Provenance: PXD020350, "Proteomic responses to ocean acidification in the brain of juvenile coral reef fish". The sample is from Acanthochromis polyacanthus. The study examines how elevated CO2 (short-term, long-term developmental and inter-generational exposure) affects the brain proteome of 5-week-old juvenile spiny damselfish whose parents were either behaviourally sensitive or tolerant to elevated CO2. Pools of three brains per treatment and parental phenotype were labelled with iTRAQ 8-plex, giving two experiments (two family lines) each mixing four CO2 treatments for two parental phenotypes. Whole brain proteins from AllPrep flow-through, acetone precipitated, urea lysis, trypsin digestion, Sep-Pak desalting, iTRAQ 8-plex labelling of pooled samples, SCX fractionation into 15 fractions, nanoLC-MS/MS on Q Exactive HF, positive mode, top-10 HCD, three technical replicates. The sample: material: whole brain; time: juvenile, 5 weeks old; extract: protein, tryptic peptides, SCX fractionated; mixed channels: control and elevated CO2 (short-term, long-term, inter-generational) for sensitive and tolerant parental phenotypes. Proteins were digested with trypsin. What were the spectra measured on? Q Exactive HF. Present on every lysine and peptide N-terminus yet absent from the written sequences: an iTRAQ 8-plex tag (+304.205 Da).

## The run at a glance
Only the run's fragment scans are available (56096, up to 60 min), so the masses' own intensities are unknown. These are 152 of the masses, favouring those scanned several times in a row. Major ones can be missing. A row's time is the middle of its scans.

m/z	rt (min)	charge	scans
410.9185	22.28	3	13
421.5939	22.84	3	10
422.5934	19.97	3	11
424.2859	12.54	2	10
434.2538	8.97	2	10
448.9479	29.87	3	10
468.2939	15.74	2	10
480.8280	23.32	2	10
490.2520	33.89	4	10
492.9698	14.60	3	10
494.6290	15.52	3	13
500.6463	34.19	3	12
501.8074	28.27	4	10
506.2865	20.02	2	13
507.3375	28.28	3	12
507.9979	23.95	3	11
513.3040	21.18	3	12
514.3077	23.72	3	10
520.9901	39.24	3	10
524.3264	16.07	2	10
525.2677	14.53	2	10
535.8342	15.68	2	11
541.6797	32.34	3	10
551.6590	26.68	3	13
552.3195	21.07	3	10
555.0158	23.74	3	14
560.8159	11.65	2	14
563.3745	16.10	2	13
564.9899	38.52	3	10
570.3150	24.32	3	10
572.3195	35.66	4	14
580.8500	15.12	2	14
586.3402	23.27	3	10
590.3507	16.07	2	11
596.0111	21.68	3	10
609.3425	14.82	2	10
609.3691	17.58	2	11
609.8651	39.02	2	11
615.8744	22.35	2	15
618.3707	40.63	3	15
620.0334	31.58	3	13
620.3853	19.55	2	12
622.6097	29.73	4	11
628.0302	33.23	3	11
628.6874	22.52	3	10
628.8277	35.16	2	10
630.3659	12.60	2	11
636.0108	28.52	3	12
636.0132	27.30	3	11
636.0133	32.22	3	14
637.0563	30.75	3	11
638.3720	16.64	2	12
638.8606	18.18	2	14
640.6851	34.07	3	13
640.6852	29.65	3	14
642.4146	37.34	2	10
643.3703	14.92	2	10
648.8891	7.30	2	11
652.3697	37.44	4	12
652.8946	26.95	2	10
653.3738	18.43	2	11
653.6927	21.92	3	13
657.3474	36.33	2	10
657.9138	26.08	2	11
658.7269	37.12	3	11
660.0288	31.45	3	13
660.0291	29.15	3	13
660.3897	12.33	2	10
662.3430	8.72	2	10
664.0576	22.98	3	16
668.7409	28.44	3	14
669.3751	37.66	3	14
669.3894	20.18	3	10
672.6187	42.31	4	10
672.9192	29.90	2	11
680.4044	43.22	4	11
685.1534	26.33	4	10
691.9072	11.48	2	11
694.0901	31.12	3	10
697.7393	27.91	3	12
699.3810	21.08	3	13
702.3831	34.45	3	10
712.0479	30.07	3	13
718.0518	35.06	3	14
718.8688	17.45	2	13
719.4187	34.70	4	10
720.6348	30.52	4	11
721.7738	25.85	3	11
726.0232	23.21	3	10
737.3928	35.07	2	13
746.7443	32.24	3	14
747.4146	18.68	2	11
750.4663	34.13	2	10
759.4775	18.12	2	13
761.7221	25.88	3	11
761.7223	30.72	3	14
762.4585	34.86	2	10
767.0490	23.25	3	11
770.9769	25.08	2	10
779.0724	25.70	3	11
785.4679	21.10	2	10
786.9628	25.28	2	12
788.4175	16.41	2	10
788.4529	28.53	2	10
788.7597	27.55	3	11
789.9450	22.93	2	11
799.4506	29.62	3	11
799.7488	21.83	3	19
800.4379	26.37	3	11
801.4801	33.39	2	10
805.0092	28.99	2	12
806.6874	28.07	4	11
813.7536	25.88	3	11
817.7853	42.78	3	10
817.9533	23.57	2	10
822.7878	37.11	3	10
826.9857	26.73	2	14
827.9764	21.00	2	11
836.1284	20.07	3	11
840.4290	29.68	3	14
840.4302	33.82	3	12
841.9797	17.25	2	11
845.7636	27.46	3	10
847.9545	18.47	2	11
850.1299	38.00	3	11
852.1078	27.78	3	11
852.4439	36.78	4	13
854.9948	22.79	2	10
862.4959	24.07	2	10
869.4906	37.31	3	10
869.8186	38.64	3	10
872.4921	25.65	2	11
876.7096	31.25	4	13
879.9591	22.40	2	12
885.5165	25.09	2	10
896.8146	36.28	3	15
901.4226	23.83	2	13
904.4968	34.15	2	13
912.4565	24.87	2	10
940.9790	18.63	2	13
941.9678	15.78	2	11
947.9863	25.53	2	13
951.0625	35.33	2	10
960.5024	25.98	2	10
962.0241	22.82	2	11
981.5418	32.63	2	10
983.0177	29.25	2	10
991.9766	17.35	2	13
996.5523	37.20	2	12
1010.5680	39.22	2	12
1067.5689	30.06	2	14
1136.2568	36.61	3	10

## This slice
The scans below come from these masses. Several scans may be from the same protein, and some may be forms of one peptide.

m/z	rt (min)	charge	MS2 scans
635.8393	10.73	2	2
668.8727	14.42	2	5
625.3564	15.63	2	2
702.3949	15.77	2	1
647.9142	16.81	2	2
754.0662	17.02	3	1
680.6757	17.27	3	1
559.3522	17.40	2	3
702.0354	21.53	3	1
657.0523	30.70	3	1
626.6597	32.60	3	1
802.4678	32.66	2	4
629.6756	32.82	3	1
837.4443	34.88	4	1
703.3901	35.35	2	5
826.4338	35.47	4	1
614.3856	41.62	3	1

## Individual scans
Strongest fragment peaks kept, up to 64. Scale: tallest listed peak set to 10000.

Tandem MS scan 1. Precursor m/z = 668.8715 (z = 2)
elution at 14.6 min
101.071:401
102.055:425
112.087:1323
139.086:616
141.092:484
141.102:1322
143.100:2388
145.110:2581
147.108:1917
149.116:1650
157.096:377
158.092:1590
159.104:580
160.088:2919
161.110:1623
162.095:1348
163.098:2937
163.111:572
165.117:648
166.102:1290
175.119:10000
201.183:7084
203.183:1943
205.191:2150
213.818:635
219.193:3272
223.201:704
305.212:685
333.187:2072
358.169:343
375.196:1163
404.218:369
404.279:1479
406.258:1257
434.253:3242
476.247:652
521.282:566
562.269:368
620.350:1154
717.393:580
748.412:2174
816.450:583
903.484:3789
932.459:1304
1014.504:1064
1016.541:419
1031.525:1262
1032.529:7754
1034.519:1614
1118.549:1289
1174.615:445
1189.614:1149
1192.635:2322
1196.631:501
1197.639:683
Suggested sequence: ESVQITAER
Confidence in the match: 99%
Alternative assignments: none in contention
Source protein: ELKS/RAB6-interacting/CAST family member 1a (A0A3Q1FU62)
Fragment assignments:
- 101.071: immonium Q
- 102.055: immonium E
- 112.087: immonium R-NH3
- 158.092: y1-NH3
- 175.119: y1
- 305.212: whole tag
- 358.169: y3-NH3
- 375.196: y3
- 406.258: a1
- 434.253: b1
- 476.247: y4
- 521.282: b2
- 620.350: b3
- 717.393: y6
- 748.412: b4
- 816.450: y7
- 903.484: y8
- 1016.541: b7-NH3

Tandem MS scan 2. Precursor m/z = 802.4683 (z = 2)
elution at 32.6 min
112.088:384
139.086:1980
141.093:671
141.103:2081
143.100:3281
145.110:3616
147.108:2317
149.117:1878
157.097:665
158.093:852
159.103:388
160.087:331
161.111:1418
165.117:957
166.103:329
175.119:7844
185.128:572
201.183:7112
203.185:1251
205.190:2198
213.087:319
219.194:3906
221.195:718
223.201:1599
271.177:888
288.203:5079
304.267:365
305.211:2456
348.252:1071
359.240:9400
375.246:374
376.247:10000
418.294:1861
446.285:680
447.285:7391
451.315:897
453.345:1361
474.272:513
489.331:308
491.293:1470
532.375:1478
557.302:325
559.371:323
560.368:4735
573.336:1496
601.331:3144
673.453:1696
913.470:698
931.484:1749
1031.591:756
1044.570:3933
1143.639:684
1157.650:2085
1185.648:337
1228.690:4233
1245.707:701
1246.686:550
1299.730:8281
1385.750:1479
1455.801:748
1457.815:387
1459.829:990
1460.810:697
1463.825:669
Suggested sequence: AAILQTEVDALR
Confidence in the match: 99%
Alternative assignments: none in contention
Source protein: ELKS/RAB6-interacting/CAST family member 1a (A0A3Q1FU62)
Fragment assignments:
- 112.088: immonium R-NH3
- 158.093: y1-NH3
- 175.119: y1
- 185.128: internal AI
- 271.177: y2-NH3
- 288.203: y2
- 305.211: whole tag
- 348.252: a1
- 359.240: y3
- 376.247: b1
- 447.285: b2
- 474.272: y4
- 532.375: a3
- 560.368: b3
- 573.336: y5
- 673.453: b4
- 913.470: y8-H2O
- 931.484: y8
- 1031.591: b7
- 1044.570: y9
- 1157.650: y10
- 1228.690: y11
- 1245.707: b9

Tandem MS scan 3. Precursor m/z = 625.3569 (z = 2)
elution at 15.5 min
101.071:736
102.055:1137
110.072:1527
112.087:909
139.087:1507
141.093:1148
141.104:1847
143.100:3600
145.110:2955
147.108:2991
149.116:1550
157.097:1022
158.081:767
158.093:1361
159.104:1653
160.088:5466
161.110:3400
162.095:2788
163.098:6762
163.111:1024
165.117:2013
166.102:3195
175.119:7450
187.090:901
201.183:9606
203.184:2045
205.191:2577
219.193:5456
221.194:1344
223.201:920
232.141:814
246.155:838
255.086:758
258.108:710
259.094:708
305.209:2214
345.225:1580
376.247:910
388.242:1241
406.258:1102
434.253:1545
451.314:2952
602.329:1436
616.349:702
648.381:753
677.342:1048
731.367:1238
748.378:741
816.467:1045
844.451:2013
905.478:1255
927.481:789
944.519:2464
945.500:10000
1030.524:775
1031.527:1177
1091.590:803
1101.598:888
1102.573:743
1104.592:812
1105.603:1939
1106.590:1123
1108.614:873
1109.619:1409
Suggested sequence: TLEQEVAR
Confidence in the match: 99%
Alternative assignments: none in contention
Source protein: ELKS/RAB6-interacting/CAST family member 1a (A0A3Q1FU62)
Fragment assignments:
- 101.071: immonium Q
- 102.055: immonium E
- 112.087: immonium R-NH3
- 158.093: y1-NH3
- 175.119: y1
- 246.155: y2
- 305.209: whole tag
- 345.225: y3
- 406.258: b1
- 602.329: y5
- 616.349: parent-H2O++
- 648.381: b3
- 731.367: y6
- 844.451: y7
- 905.478: b5

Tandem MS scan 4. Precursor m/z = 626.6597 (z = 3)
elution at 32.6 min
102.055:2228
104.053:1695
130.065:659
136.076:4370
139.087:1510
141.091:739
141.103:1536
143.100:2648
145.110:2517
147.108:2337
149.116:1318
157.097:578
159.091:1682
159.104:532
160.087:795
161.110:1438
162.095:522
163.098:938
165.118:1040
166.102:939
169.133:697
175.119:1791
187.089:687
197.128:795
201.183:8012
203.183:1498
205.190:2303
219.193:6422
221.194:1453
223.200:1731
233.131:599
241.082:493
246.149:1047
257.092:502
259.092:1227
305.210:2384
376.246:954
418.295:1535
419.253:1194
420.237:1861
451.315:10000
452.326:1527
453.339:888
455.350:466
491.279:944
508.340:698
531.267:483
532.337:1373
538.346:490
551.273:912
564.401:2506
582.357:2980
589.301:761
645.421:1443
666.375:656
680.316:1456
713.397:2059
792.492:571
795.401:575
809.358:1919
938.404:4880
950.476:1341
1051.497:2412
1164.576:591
Suggested sequence: DMEEELLMMK isolated at M+1
Confidence in the match: 99%
Alternative assignments: none in contention
Source protein: ELKS/RAB6-interacting/CAST family member 1a (A0A3Q1FU62)
Fragment assignments:
- 102.055: immonium E
- 104.053: immonium M
- 305.210: whole tag
- 420.237: b1
- 451.315: y1
- 551.273: b2
- 582.357: y2
- 680.316: b3
- 713.397: y3
- 809.358: b4
- 938.404: b5
- 1051.497: b6
- 1164.576: b7

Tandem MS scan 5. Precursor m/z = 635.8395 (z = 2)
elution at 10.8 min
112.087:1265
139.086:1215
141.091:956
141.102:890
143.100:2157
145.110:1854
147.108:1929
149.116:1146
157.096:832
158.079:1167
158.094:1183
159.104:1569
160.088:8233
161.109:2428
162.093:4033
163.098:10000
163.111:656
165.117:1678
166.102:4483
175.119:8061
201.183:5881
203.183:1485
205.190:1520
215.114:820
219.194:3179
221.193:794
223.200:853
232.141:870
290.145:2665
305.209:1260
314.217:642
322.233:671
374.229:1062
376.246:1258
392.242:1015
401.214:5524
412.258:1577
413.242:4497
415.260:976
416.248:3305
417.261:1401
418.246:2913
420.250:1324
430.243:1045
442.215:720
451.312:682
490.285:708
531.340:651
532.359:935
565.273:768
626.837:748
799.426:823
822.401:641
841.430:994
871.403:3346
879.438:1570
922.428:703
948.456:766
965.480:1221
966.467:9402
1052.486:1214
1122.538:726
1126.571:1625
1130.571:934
Suggested sequence: SGGTVTTMGR
Confidence in the match: 90%
Alternative assignments: none in contention
Source protein: ELKS/RAB6-interacting/CAST family member 1a (A0A3Q1FU62)
Fragment assignments:
- 112.087: immonium R-NH3
- 158.094: y1-NH3
- 175.119: y1
- 215.114: y2-NH3
- 232.141: y2
- 305.209: whole tag
- 392.242: b1
- 565.273: y5
- 626.837: parent-H2O++
- 822.401: y8
- 879.438: y9

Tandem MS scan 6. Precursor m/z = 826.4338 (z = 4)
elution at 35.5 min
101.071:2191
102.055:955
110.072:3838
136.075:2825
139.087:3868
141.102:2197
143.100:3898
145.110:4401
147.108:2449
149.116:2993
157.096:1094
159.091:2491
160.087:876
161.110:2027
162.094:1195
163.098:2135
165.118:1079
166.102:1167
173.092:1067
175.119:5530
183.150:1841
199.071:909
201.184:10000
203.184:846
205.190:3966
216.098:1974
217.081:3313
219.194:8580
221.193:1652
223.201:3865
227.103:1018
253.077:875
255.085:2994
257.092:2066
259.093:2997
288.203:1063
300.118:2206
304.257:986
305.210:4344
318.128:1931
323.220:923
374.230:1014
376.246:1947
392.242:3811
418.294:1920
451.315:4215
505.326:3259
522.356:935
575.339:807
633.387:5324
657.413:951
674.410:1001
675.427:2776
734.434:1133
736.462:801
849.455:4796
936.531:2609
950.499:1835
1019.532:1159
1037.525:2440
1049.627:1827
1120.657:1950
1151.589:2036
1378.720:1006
Suggested sequence: SLQTDTSNTDTALGTLEEALAEKER isolated at M+1
Confidence in the match: 95%
Alternative assignments: SLQTDTSN[Deamidated]TDTALGTLEEALAEKER (5%)
Source protein: a variant or close relative of ELKS/RAB6-interacting/CAST family member 1a (A0A3Q1FU62)
Fragment assignments (first sequence):
- 101.071: immonium Q
- 102.055: immonium E
- 175.119: y1
- 300.118: internal TDT-H2O
- 305.210: whole tag
- 318.128: internal TDT
- 374.230: y7+++
- 392.242: b1
- 505.326: b2
- 633.387: b3
- 734.434: b4
- 736.462: y3
- 849.455: b5
- 936.531: y5
- 950.499: b6
- 1019.532: b7-H2O
- 1037.525: b7
- 1049.627: y6
- 1120.657: y7
- 1151.589: b8

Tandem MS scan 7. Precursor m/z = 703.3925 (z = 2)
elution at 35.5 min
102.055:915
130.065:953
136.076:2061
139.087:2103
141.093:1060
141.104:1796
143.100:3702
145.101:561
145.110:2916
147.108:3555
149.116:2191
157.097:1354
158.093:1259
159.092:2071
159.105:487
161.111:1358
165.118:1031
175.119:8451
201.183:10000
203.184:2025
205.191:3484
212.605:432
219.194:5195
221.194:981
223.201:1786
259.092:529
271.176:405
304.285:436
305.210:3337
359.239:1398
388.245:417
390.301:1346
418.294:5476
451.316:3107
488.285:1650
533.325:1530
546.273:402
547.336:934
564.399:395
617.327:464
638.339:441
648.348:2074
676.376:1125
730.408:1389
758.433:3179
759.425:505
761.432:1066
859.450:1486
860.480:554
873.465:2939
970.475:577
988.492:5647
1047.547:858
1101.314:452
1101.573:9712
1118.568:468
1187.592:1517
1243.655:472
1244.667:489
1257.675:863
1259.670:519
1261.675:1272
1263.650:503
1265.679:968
Suggested sequence: IEELEEALR
Confidence in the match: 99%
Alternative assignments: none in contention
Source protein: ELKS/RAB6-interacting/CAST family member 1a (A0A3Q1FU62)
Fragment assignments:
- 102.055: immonium E
- 158.093: y1-NH3
- 175.119: y1
- 271.176: y2-NH3
- 305.210: whole tag
- 359.239: y3
- 390.301: a1
- 418.294: b1
- 488.285: y4
- 547.336: b2
- 617.327: y5
- 676.376: b3
- 730.408: y6
- 859.450: y7
- 970.475: y8-H2O
- 988.492: y8
- 1047.547: b6
- 1118.568: b7
Further peaks fit a co-eluting peptide: LDDLVNWAR/2 at m/z 703.39, with b2 533.325, y4 546.273, b3 648.348, y6 758.433, b4 761.432

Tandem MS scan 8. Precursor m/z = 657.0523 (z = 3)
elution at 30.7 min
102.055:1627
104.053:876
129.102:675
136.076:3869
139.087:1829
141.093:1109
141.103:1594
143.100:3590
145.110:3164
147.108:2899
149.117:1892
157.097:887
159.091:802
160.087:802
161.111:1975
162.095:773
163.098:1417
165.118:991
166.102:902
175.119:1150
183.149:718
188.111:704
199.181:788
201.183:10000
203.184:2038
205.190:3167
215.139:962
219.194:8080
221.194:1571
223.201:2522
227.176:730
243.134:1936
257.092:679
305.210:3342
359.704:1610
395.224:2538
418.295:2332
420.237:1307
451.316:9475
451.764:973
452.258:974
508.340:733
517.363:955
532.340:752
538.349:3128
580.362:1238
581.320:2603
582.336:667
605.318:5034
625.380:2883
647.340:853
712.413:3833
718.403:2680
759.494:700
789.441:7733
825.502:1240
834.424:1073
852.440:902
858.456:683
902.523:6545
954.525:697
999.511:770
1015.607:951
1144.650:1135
Suggested sequence: DANIALLELSSSK
Confidence in the match: 99%
Alternative assignments: none in contention
Source protein: ELKS/RAB6-interacting/CAST family member 1a (A0A3Q1FU62)
Fragment assignments:
- 102.055: immonium E
- 305.210: whole tag
- 420.237: b1
- 451.316: y1
- 538.349: y2
- 605.318: b3
- 625.380: y3
- 712.413: y4
- 718.403: b4
- 789.441: b5
- 825.502: y5
- 902.523: b6
- 1015.607: b7
- 1144.650: b8

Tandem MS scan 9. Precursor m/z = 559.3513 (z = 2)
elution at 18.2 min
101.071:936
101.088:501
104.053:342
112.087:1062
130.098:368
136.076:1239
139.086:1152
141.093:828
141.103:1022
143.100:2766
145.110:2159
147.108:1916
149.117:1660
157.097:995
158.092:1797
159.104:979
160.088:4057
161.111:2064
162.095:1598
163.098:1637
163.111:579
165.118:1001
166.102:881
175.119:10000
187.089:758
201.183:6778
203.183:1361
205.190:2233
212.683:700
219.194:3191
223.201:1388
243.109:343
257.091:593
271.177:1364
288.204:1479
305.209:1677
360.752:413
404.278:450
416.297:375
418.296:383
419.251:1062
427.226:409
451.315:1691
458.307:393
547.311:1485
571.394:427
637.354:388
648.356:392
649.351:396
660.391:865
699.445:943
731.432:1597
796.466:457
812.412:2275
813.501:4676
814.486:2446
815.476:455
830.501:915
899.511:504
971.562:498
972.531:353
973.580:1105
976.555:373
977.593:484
Suggested sequence: NQLAVLR
Confidence in the match: 99%
Alternative assignments: none in contention
Source protein: Charged multivesicular body protein 3 (A0A3Q1GNA8)
Fragment assignments:
- 101.071: immonium Q
- 112.087: immonium R-NH3
- 158.092: y1-NH3
- 175.119: y1
- 271.177: y2-NH3
- 288.204: y2
- 305.209: whole tag
- 419.251: b1
- 458.307: y4
- 547.311: b2
- 571.394: y5
- 660.391: b3
- 699.445: y6
- 731.432: b4
- 830.501: b5

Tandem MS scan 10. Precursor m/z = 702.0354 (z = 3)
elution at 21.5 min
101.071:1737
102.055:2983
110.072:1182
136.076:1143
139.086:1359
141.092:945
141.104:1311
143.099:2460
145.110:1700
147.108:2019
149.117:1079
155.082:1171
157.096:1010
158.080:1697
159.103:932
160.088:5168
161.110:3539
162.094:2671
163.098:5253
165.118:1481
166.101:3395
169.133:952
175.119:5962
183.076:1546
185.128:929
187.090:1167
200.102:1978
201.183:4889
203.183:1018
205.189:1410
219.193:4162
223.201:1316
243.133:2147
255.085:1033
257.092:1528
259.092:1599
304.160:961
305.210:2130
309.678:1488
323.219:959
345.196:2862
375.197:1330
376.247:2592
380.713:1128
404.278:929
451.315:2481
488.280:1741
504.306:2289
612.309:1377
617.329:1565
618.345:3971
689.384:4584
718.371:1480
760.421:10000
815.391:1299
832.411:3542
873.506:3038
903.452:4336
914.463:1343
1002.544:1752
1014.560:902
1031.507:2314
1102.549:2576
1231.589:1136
Suggested sequence: AQNAALEAQANTELAER
Confidence in the match: 99%
Alternative assignments: none in contention
Source protein: ELKS/RAB6-interacting/CAST family member 1a (A0A3Q1FU62)
Fragment assignments:
- 101.071: immonium Q
- 102.055: immonium E
- 175.119: y1
- 304.160: y2
- 305.210: whole tag
- 375.197: y3
- 376.247: b1
- 488.280: y4
- 504.306: b2
- 617.329: y5
- 618.345: b3
- 689.384: b4
- 718.371: y6
- 760.421: b5
- 815.391: y7-NH3
- 832.411: y7
- 873.506: b6
- 903.452: y8
- 1002.544: b7
- 1031.507: y9
- 1102.549: y10
- 1231.589: y11

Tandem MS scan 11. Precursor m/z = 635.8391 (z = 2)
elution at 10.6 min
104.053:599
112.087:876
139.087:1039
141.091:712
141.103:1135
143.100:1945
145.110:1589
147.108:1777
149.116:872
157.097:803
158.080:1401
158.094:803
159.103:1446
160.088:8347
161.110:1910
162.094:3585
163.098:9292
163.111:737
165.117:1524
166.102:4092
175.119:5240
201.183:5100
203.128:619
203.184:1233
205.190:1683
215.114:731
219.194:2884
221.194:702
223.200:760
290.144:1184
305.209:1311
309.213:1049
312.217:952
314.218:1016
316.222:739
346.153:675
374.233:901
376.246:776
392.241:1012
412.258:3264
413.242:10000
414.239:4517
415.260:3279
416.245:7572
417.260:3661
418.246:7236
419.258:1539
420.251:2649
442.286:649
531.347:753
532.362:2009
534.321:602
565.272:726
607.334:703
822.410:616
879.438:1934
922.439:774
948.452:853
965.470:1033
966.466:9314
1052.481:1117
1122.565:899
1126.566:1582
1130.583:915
The same precursor as scan 5 and at about the same time. Shared peaks include that scan's b1, y1, y5, y8 and y9.
Suggested sequence: SGGTVTTMGR
Confidence in the match: 90%
Alternative assignments: none in contention
Source protein: ELKS/RAB6-interacting/CAST family member 1a (A0A3Q1FU62)
Fragment assignments:
- 104.053: immonium M
- 112.087: immonium R-NH3
- 158.094: y1-NH3
- 175.119: y1
- 215.114: y2-NH3
- 305.209: whole tag
- 346.153: y3-NH3
- 392.241: b1
- 565.272: y5
- 607.334: b4
- 822.410: y8
- 879.438: y9

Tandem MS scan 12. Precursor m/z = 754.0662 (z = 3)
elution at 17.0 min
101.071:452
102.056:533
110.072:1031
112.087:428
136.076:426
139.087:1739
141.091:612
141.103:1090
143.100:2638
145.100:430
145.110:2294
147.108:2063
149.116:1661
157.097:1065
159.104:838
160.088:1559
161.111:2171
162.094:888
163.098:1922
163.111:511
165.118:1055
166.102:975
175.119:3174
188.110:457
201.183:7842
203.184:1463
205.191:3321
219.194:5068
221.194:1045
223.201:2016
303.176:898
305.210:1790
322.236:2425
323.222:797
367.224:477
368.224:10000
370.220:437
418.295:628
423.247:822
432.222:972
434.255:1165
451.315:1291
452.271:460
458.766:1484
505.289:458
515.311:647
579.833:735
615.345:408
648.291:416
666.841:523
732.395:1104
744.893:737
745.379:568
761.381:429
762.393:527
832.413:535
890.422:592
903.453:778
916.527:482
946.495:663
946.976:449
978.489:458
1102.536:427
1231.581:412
Relative to scan 10, this peptide measures about 156.09 Da heavier. Recurring here: that scan's y1, y7, y8, y10 and y11. Shifted by that mass: that scan's b5 to 916.527 (b6 here).
Suggested sequence: RAQNAALEAQANTELAER
Confidence in the match: 90%
Alternative assignments: none in contention
Source protein: ELKS/RAB6-interacting/CAST family member 1a (A0A3Q1FU62)
Fragment assignments:
- 101.071: immonium Q
- 102.056: immonium E
- 112.087: immonium R-NH3
- 175.119: y1
- 305.210: whole tag
- 423.247: b5++
- 458.766: b6++
- 515.311: b7++
- 579.833: b8++
- 615.345: b9++
- 832.413: y7
- 903.453: y8
- 916.527: b6
- 1102.536: y10
- 1231.581: y11

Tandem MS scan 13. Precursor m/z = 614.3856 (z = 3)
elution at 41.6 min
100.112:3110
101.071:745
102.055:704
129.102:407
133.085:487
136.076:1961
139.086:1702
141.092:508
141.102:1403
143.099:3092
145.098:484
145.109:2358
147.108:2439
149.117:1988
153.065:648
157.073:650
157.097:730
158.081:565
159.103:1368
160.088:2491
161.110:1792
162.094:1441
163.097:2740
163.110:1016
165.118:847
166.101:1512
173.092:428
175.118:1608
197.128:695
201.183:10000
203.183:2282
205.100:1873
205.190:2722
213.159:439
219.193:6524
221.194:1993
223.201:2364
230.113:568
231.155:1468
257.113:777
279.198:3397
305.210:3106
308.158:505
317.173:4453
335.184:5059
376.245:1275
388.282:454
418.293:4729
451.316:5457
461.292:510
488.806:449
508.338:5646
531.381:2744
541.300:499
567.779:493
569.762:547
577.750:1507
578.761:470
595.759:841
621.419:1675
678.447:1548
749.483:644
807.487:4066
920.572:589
Suggested sequence: ILFEITAGALGK
Confidence in the match: 99%
Alternative assignments: none in contention
Source protein: Charged multivesicular body protein 3 (A0A3Q1GNA8)
Fragment assignments:
- 102.055: immonium E
- 230.113: internal TAG
- 305.210: whole tag
- 418.293: b1
- 451.316: y1
- 461.292: y7++
- 508.338: y2
- 531.381: b2
- 621.419: y3
- 678.447: b3
- 749.483: y5
- 807.487: b4
- 920.572: b5

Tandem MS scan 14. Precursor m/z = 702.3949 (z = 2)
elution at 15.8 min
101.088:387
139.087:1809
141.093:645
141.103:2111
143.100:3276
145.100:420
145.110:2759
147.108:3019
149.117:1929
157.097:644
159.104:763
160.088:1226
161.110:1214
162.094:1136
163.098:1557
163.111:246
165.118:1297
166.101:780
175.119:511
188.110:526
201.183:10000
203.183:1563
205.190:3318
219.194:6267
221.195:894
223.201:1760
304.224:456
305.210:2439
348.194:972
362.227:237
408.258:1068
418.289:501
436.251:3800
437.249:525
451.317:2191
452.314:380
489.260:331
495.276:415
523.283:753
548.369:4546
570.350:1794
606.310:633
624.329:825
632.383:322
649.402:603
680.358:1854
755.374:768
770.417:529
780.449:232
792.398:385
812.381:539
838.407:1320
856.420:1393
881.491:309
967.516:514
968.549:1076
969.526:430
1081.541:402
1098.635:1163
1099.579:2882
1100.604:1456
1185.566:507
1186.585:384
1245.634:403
Suggested sequence: MSTMTPK
Confidence in the match: 99%
Alternative assignments: none in contention
Source protein: Transmembrane p24 trafficking protein 2 (A0A3Q1GFM0)
Fragment assignments:
- 305.210: whole tag
- 408.258: a1
- 436.251: b1
- 451.317: y1
- 523.283: b2
- 548.369: y2
- 606.310: b3-H2O
- 624.329: b3
- 632.383: y3-NH3
- 755.374: b4
- 780.449: y4
- 838.407: b5-H2O
- 856.420: b5
- 881.491: y5
- 968.549: y6

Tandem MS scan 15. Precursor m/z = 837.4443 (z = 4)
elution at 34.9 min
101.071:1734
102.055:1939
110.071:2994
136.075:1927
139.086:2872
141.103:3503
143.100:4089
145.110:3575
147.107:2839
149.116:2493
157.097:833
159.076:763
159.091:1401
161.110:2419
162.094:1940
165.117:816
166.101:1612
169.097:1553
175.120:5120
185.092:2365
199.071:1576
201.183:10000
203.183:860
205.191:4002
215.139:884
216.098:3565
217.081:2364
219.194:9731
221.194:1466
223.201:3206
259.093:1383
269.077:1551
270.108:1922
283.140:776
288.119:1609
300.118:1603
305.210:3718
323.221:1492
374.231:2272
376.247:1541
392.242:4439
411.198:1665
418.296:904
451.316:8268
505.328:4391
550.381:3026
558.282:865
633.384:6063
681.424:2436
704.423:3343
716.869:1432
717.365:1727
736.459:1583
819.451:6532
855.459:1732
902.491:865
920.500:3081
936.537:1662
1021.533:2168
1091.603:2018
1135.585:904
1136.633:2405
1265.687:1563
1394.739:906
Suggested sequence: SLQADTTNTDTALTTLEESLAEKER isolated at M+1
Confidence in the match: 99%
Alternative assignments: none in contention
Source protein: ELKS/RAB6-interacting/CAST family member 1a (A0A3Q1FU62)
Fragment assignments:
- 101.071: immonium Q
- 102.055: immonium E
- 175.120: y1
- 270.108: internal ADT-H2O
- 288.119: internal ADT
- 305.210: whole tag
- 392.242: b1
- 505.328: b2
- 633.384: b3
- 704.423: b4
- 736.459: y3
- 819.451: b5
- 855.459: y12++
- 902.491: b6-H2O
- 920.500: b6
- 936.537: y5
- 1021.533: b7
- 1135.585: b8
- 1265.687: y8
- 1394.739: y9

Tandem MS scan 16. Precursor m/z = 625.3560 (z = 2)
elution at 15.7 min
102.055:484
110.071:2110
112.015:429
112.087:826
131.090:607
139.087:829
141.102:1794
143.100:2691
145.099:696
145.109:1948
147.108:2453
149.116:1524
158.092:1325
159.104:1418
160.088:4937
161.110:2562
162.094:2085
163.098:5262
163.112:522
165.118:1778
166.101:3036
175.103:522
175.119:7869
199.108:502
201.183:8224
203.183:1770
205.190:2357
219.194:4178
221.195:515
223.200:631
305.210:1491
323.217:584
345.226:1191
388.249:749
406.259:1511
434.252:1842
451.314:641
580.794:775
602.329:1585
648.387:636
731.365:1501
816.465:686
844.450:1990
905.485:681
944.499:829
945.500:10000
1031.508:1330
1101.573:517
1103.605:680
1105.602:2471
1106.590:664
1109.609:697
The same precursor as scan 3 and at about the same time. The peaks in common include that scan's b1, b3, b5, y1, y3, y5, y6 and y7.
Suggested sequence: TLEQEVAR
Confidence in the match: 98%
Alternative assignments: none in contention
Source protein: ELKS/RAB6-interacting/CAST family member 1a (A0A3Q1FU62)
Fragment assignments:
- 102.055: immonium E
- 112.087: immonium R-NH3
- 158.092: y1-NH3
- 175.119: y1
- 305.210: whole tag
- 345.226: y3
- 406.259: b1
- 602.329: y5
- 648.387: b3
- 731.365: y6
- 844.450: y7
- 905.485: b5

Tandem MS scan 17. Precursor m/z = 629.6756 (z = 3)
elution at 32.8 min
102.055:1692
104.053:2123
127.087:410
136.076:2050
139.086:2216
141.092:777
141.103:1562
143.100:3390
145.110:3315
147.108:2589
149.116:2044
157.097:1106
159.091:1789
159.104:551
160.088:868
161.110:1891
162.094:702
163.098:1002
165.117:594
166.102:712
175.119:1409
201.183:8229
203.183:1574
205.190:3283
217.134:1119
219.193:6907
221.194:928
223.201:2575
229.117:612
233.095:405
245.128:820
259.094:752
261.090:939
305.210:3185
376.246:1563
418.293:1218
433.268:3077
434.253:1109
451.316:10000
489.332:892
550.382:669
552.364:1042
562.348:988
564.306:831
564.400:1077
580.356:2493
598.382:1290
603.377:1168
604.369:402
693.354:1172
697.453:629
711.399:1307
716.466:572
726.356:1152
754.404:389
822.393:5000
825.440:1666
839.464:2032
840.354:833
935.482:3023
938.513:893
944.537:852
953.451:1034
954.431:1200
Suggested sequence: QMEELLGAMEK
Confidence in the match: 99%
Alternative assignments: none in contention
Source protein: ELKS/RAB6-interacting/CAST family member 1a (A0A3Q1FU62)
Fragment assignments:
- 102.055: immonium E
- 104.053: immonium M
- 305.210: whole tag
- 433.268: b1
- 451.316: y1
- 562.348: y2-H2O
- 564.306: b2
- 580.356: y2
- 693.354: b3
- 711.399: y3
- 822.393: b4
- 839.464: y5
- 935.482: b5

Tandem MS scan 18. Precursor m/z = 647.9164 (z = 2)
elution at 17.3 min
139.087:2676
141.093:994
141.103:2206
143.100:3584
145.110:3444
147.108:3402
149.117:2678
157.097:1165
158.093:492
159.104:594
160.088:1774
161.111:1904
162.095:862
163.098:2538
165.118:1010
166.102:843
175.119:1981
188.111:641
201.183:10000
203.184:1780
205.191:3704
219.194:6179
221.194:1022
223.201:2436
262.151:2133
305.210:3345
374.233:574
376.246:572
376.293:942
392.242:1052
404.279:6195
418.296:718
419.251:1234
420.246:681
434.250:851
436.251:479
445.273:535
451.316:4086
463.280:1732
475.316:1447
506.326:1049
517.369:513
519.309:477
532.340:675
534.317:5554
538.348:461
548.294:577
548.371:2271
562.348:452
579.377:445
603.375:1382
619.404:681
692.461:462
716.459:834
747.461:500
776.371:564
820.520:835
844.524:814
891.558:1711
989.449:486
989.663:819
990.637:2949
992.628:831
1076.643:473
Suggested sequence: VAGALQK
Confidence in the match: 99%
Alternative assignments: none in contention
Source protein: Charged multivesicular body protein 3 (A0A3Q1GNA8)
Fragment assignments:
- 305.210: whole tag
- 404.279: b1
- 451.316: y1
- 475.316: b2
- 532.340: b3
- 562.348: y2-NH3
- 579.377: y2
- 603.375: b4
- 692.461: y3
- 716.459: b5
- 820.520: y5
- 844.524: b6
- 891.558: y6

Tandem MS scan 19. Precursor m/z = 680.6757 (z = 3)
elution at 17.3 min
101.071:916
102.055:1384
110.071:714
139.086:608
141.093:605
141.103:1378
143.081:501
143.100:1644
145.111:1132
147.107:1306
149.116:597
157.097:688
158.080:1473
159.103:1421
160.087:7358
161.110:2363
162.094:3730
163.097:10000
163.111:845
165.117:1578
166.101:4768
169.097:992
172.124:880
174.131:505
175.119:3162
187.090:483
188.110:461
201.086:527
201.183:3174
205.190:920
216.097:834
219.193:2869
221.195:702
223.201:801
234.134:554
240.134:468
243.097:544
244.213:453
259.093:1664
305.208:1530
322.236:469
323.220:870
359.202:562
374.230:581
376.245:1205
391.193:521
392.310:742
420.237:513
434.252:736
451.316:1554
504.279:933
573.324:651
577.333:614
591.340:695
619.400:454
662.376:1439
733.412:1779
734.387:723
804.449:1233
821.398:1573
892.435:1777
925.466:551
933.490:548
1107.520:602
Suggested sequence: AQSAAAESQASTELSER
Confidence in the match: 99%
Alternative assignments: none in contention
Source protein: a variant or close relative of ELKS/RAB6-interacting/CAST family member 1a (A0A3Q1FU62)
Fragment assignments:
- 101.071: immonium Q
- 102.055: immonium E
- 175.119: y1
- 376.245: b1
- 391.193: y3
- 504.279: y4
- 573.324: b3-H2O
- 591.340: b3
- 662.376: b4
- 733.412: b5
- 804.449: b6
- 821.398: y7
- 892.435: y8
- 933.490: b7
- 1107.520: y10

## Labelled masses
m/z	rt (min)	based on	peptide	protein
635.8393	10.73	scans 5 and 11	SGGTVTTMGR	ELKS/RAB6-interacting/CAST family member 1a (A0A3Q1FU62)
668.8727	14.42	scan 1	ESVQITAER	ELKS/RAB6-interacting/CAST family member 1a (A0A3Q1FU62)
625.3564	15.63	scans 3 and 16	TLEQEVAR	ELKS/RAB6-interacting/CAST family member 1a (A0A3Q1FU62)
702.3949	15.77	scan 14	MSTMTPK	Transmembrane p24 trafficking protein 2 (A0A3Q1GFM0)
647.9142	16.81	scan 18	VAGALQK	Charged multivesicular body protein 3 (A0A3Q1GNA8)
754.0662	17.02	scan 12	RAQNAALEAQANTELAER	ELKS/RAB6-interacting/CAST family member 1a (A0A3Q1FU62)
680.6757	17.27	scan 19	AQSAAAESQASTELSER	a variant or close relative of ELKS/RAB6-interacting/CAST family member 1a (A0A3Q1FU62)
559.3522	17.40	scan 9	NQLAVLR	Charged multivesicular body protein 3 (A0A3Q1GNA8)
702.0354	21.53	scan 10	AQNAALEAQANTELAER	ELKS/RAB6-interacting/CAST family member 1a (A0A3Q1FU62)
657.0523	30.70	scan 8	DANIALLELSSSK	ELKS/RAB6-interacting/CAST family member 1a (A0A3Q1FU62)
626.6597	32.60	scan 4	DMEEELLMMK isolated at M+1	ELKS/RAB6-interacting/CAST family member 1a (A0A3Q1FU62)
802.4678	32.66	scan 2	AAILQTEVDALR	ELKS/RAB6-interacting/CAST family member 1a (A0A3Q1FU62)
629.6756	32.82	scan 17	QMEELLGAMEK	ELKS/RAB6-interacting/CAST family member 1a (A0A3Q1FU62)
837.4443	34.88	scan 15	SLQADTTNTDTALTTLEESLAEKER isolated at M+1	ELKS/RAB6-interacting/CAST family member 1a (A0A3Q1FU62)
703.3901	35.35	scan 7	IEELEEALR	ELKS/RAB6-interacting/CAST family member 1a (A0A3Q1FU62)
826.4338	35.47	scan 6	SLQTDTSNTDTALGTLEEALAEKER isolated at M+1	a variant or close relative of ELKS/RAB6-interacting/CAST family member 1a (A0A3Q1FU62)
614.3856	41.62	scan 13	ILFEITAGALGK	Charged multivesicular body protein 3 (A0A3Q1GNA8)

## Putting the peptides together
- Scans 1, 2, 3, 4, 5, 6, 7, 8, 10, 11, 12, 15, 16, 17 and 19: 13 peptides of ELKS/RAB6-interacting/CAST family member 1a (A0A3Q1FU62) or of its close relatives.
- Scans 9, 13 and 18: 3 peptides of Charged multivesicular body protein 3 (A0A3Q1GNA8). These scans cover residues 93-106 and 168-179 of its 220 residues.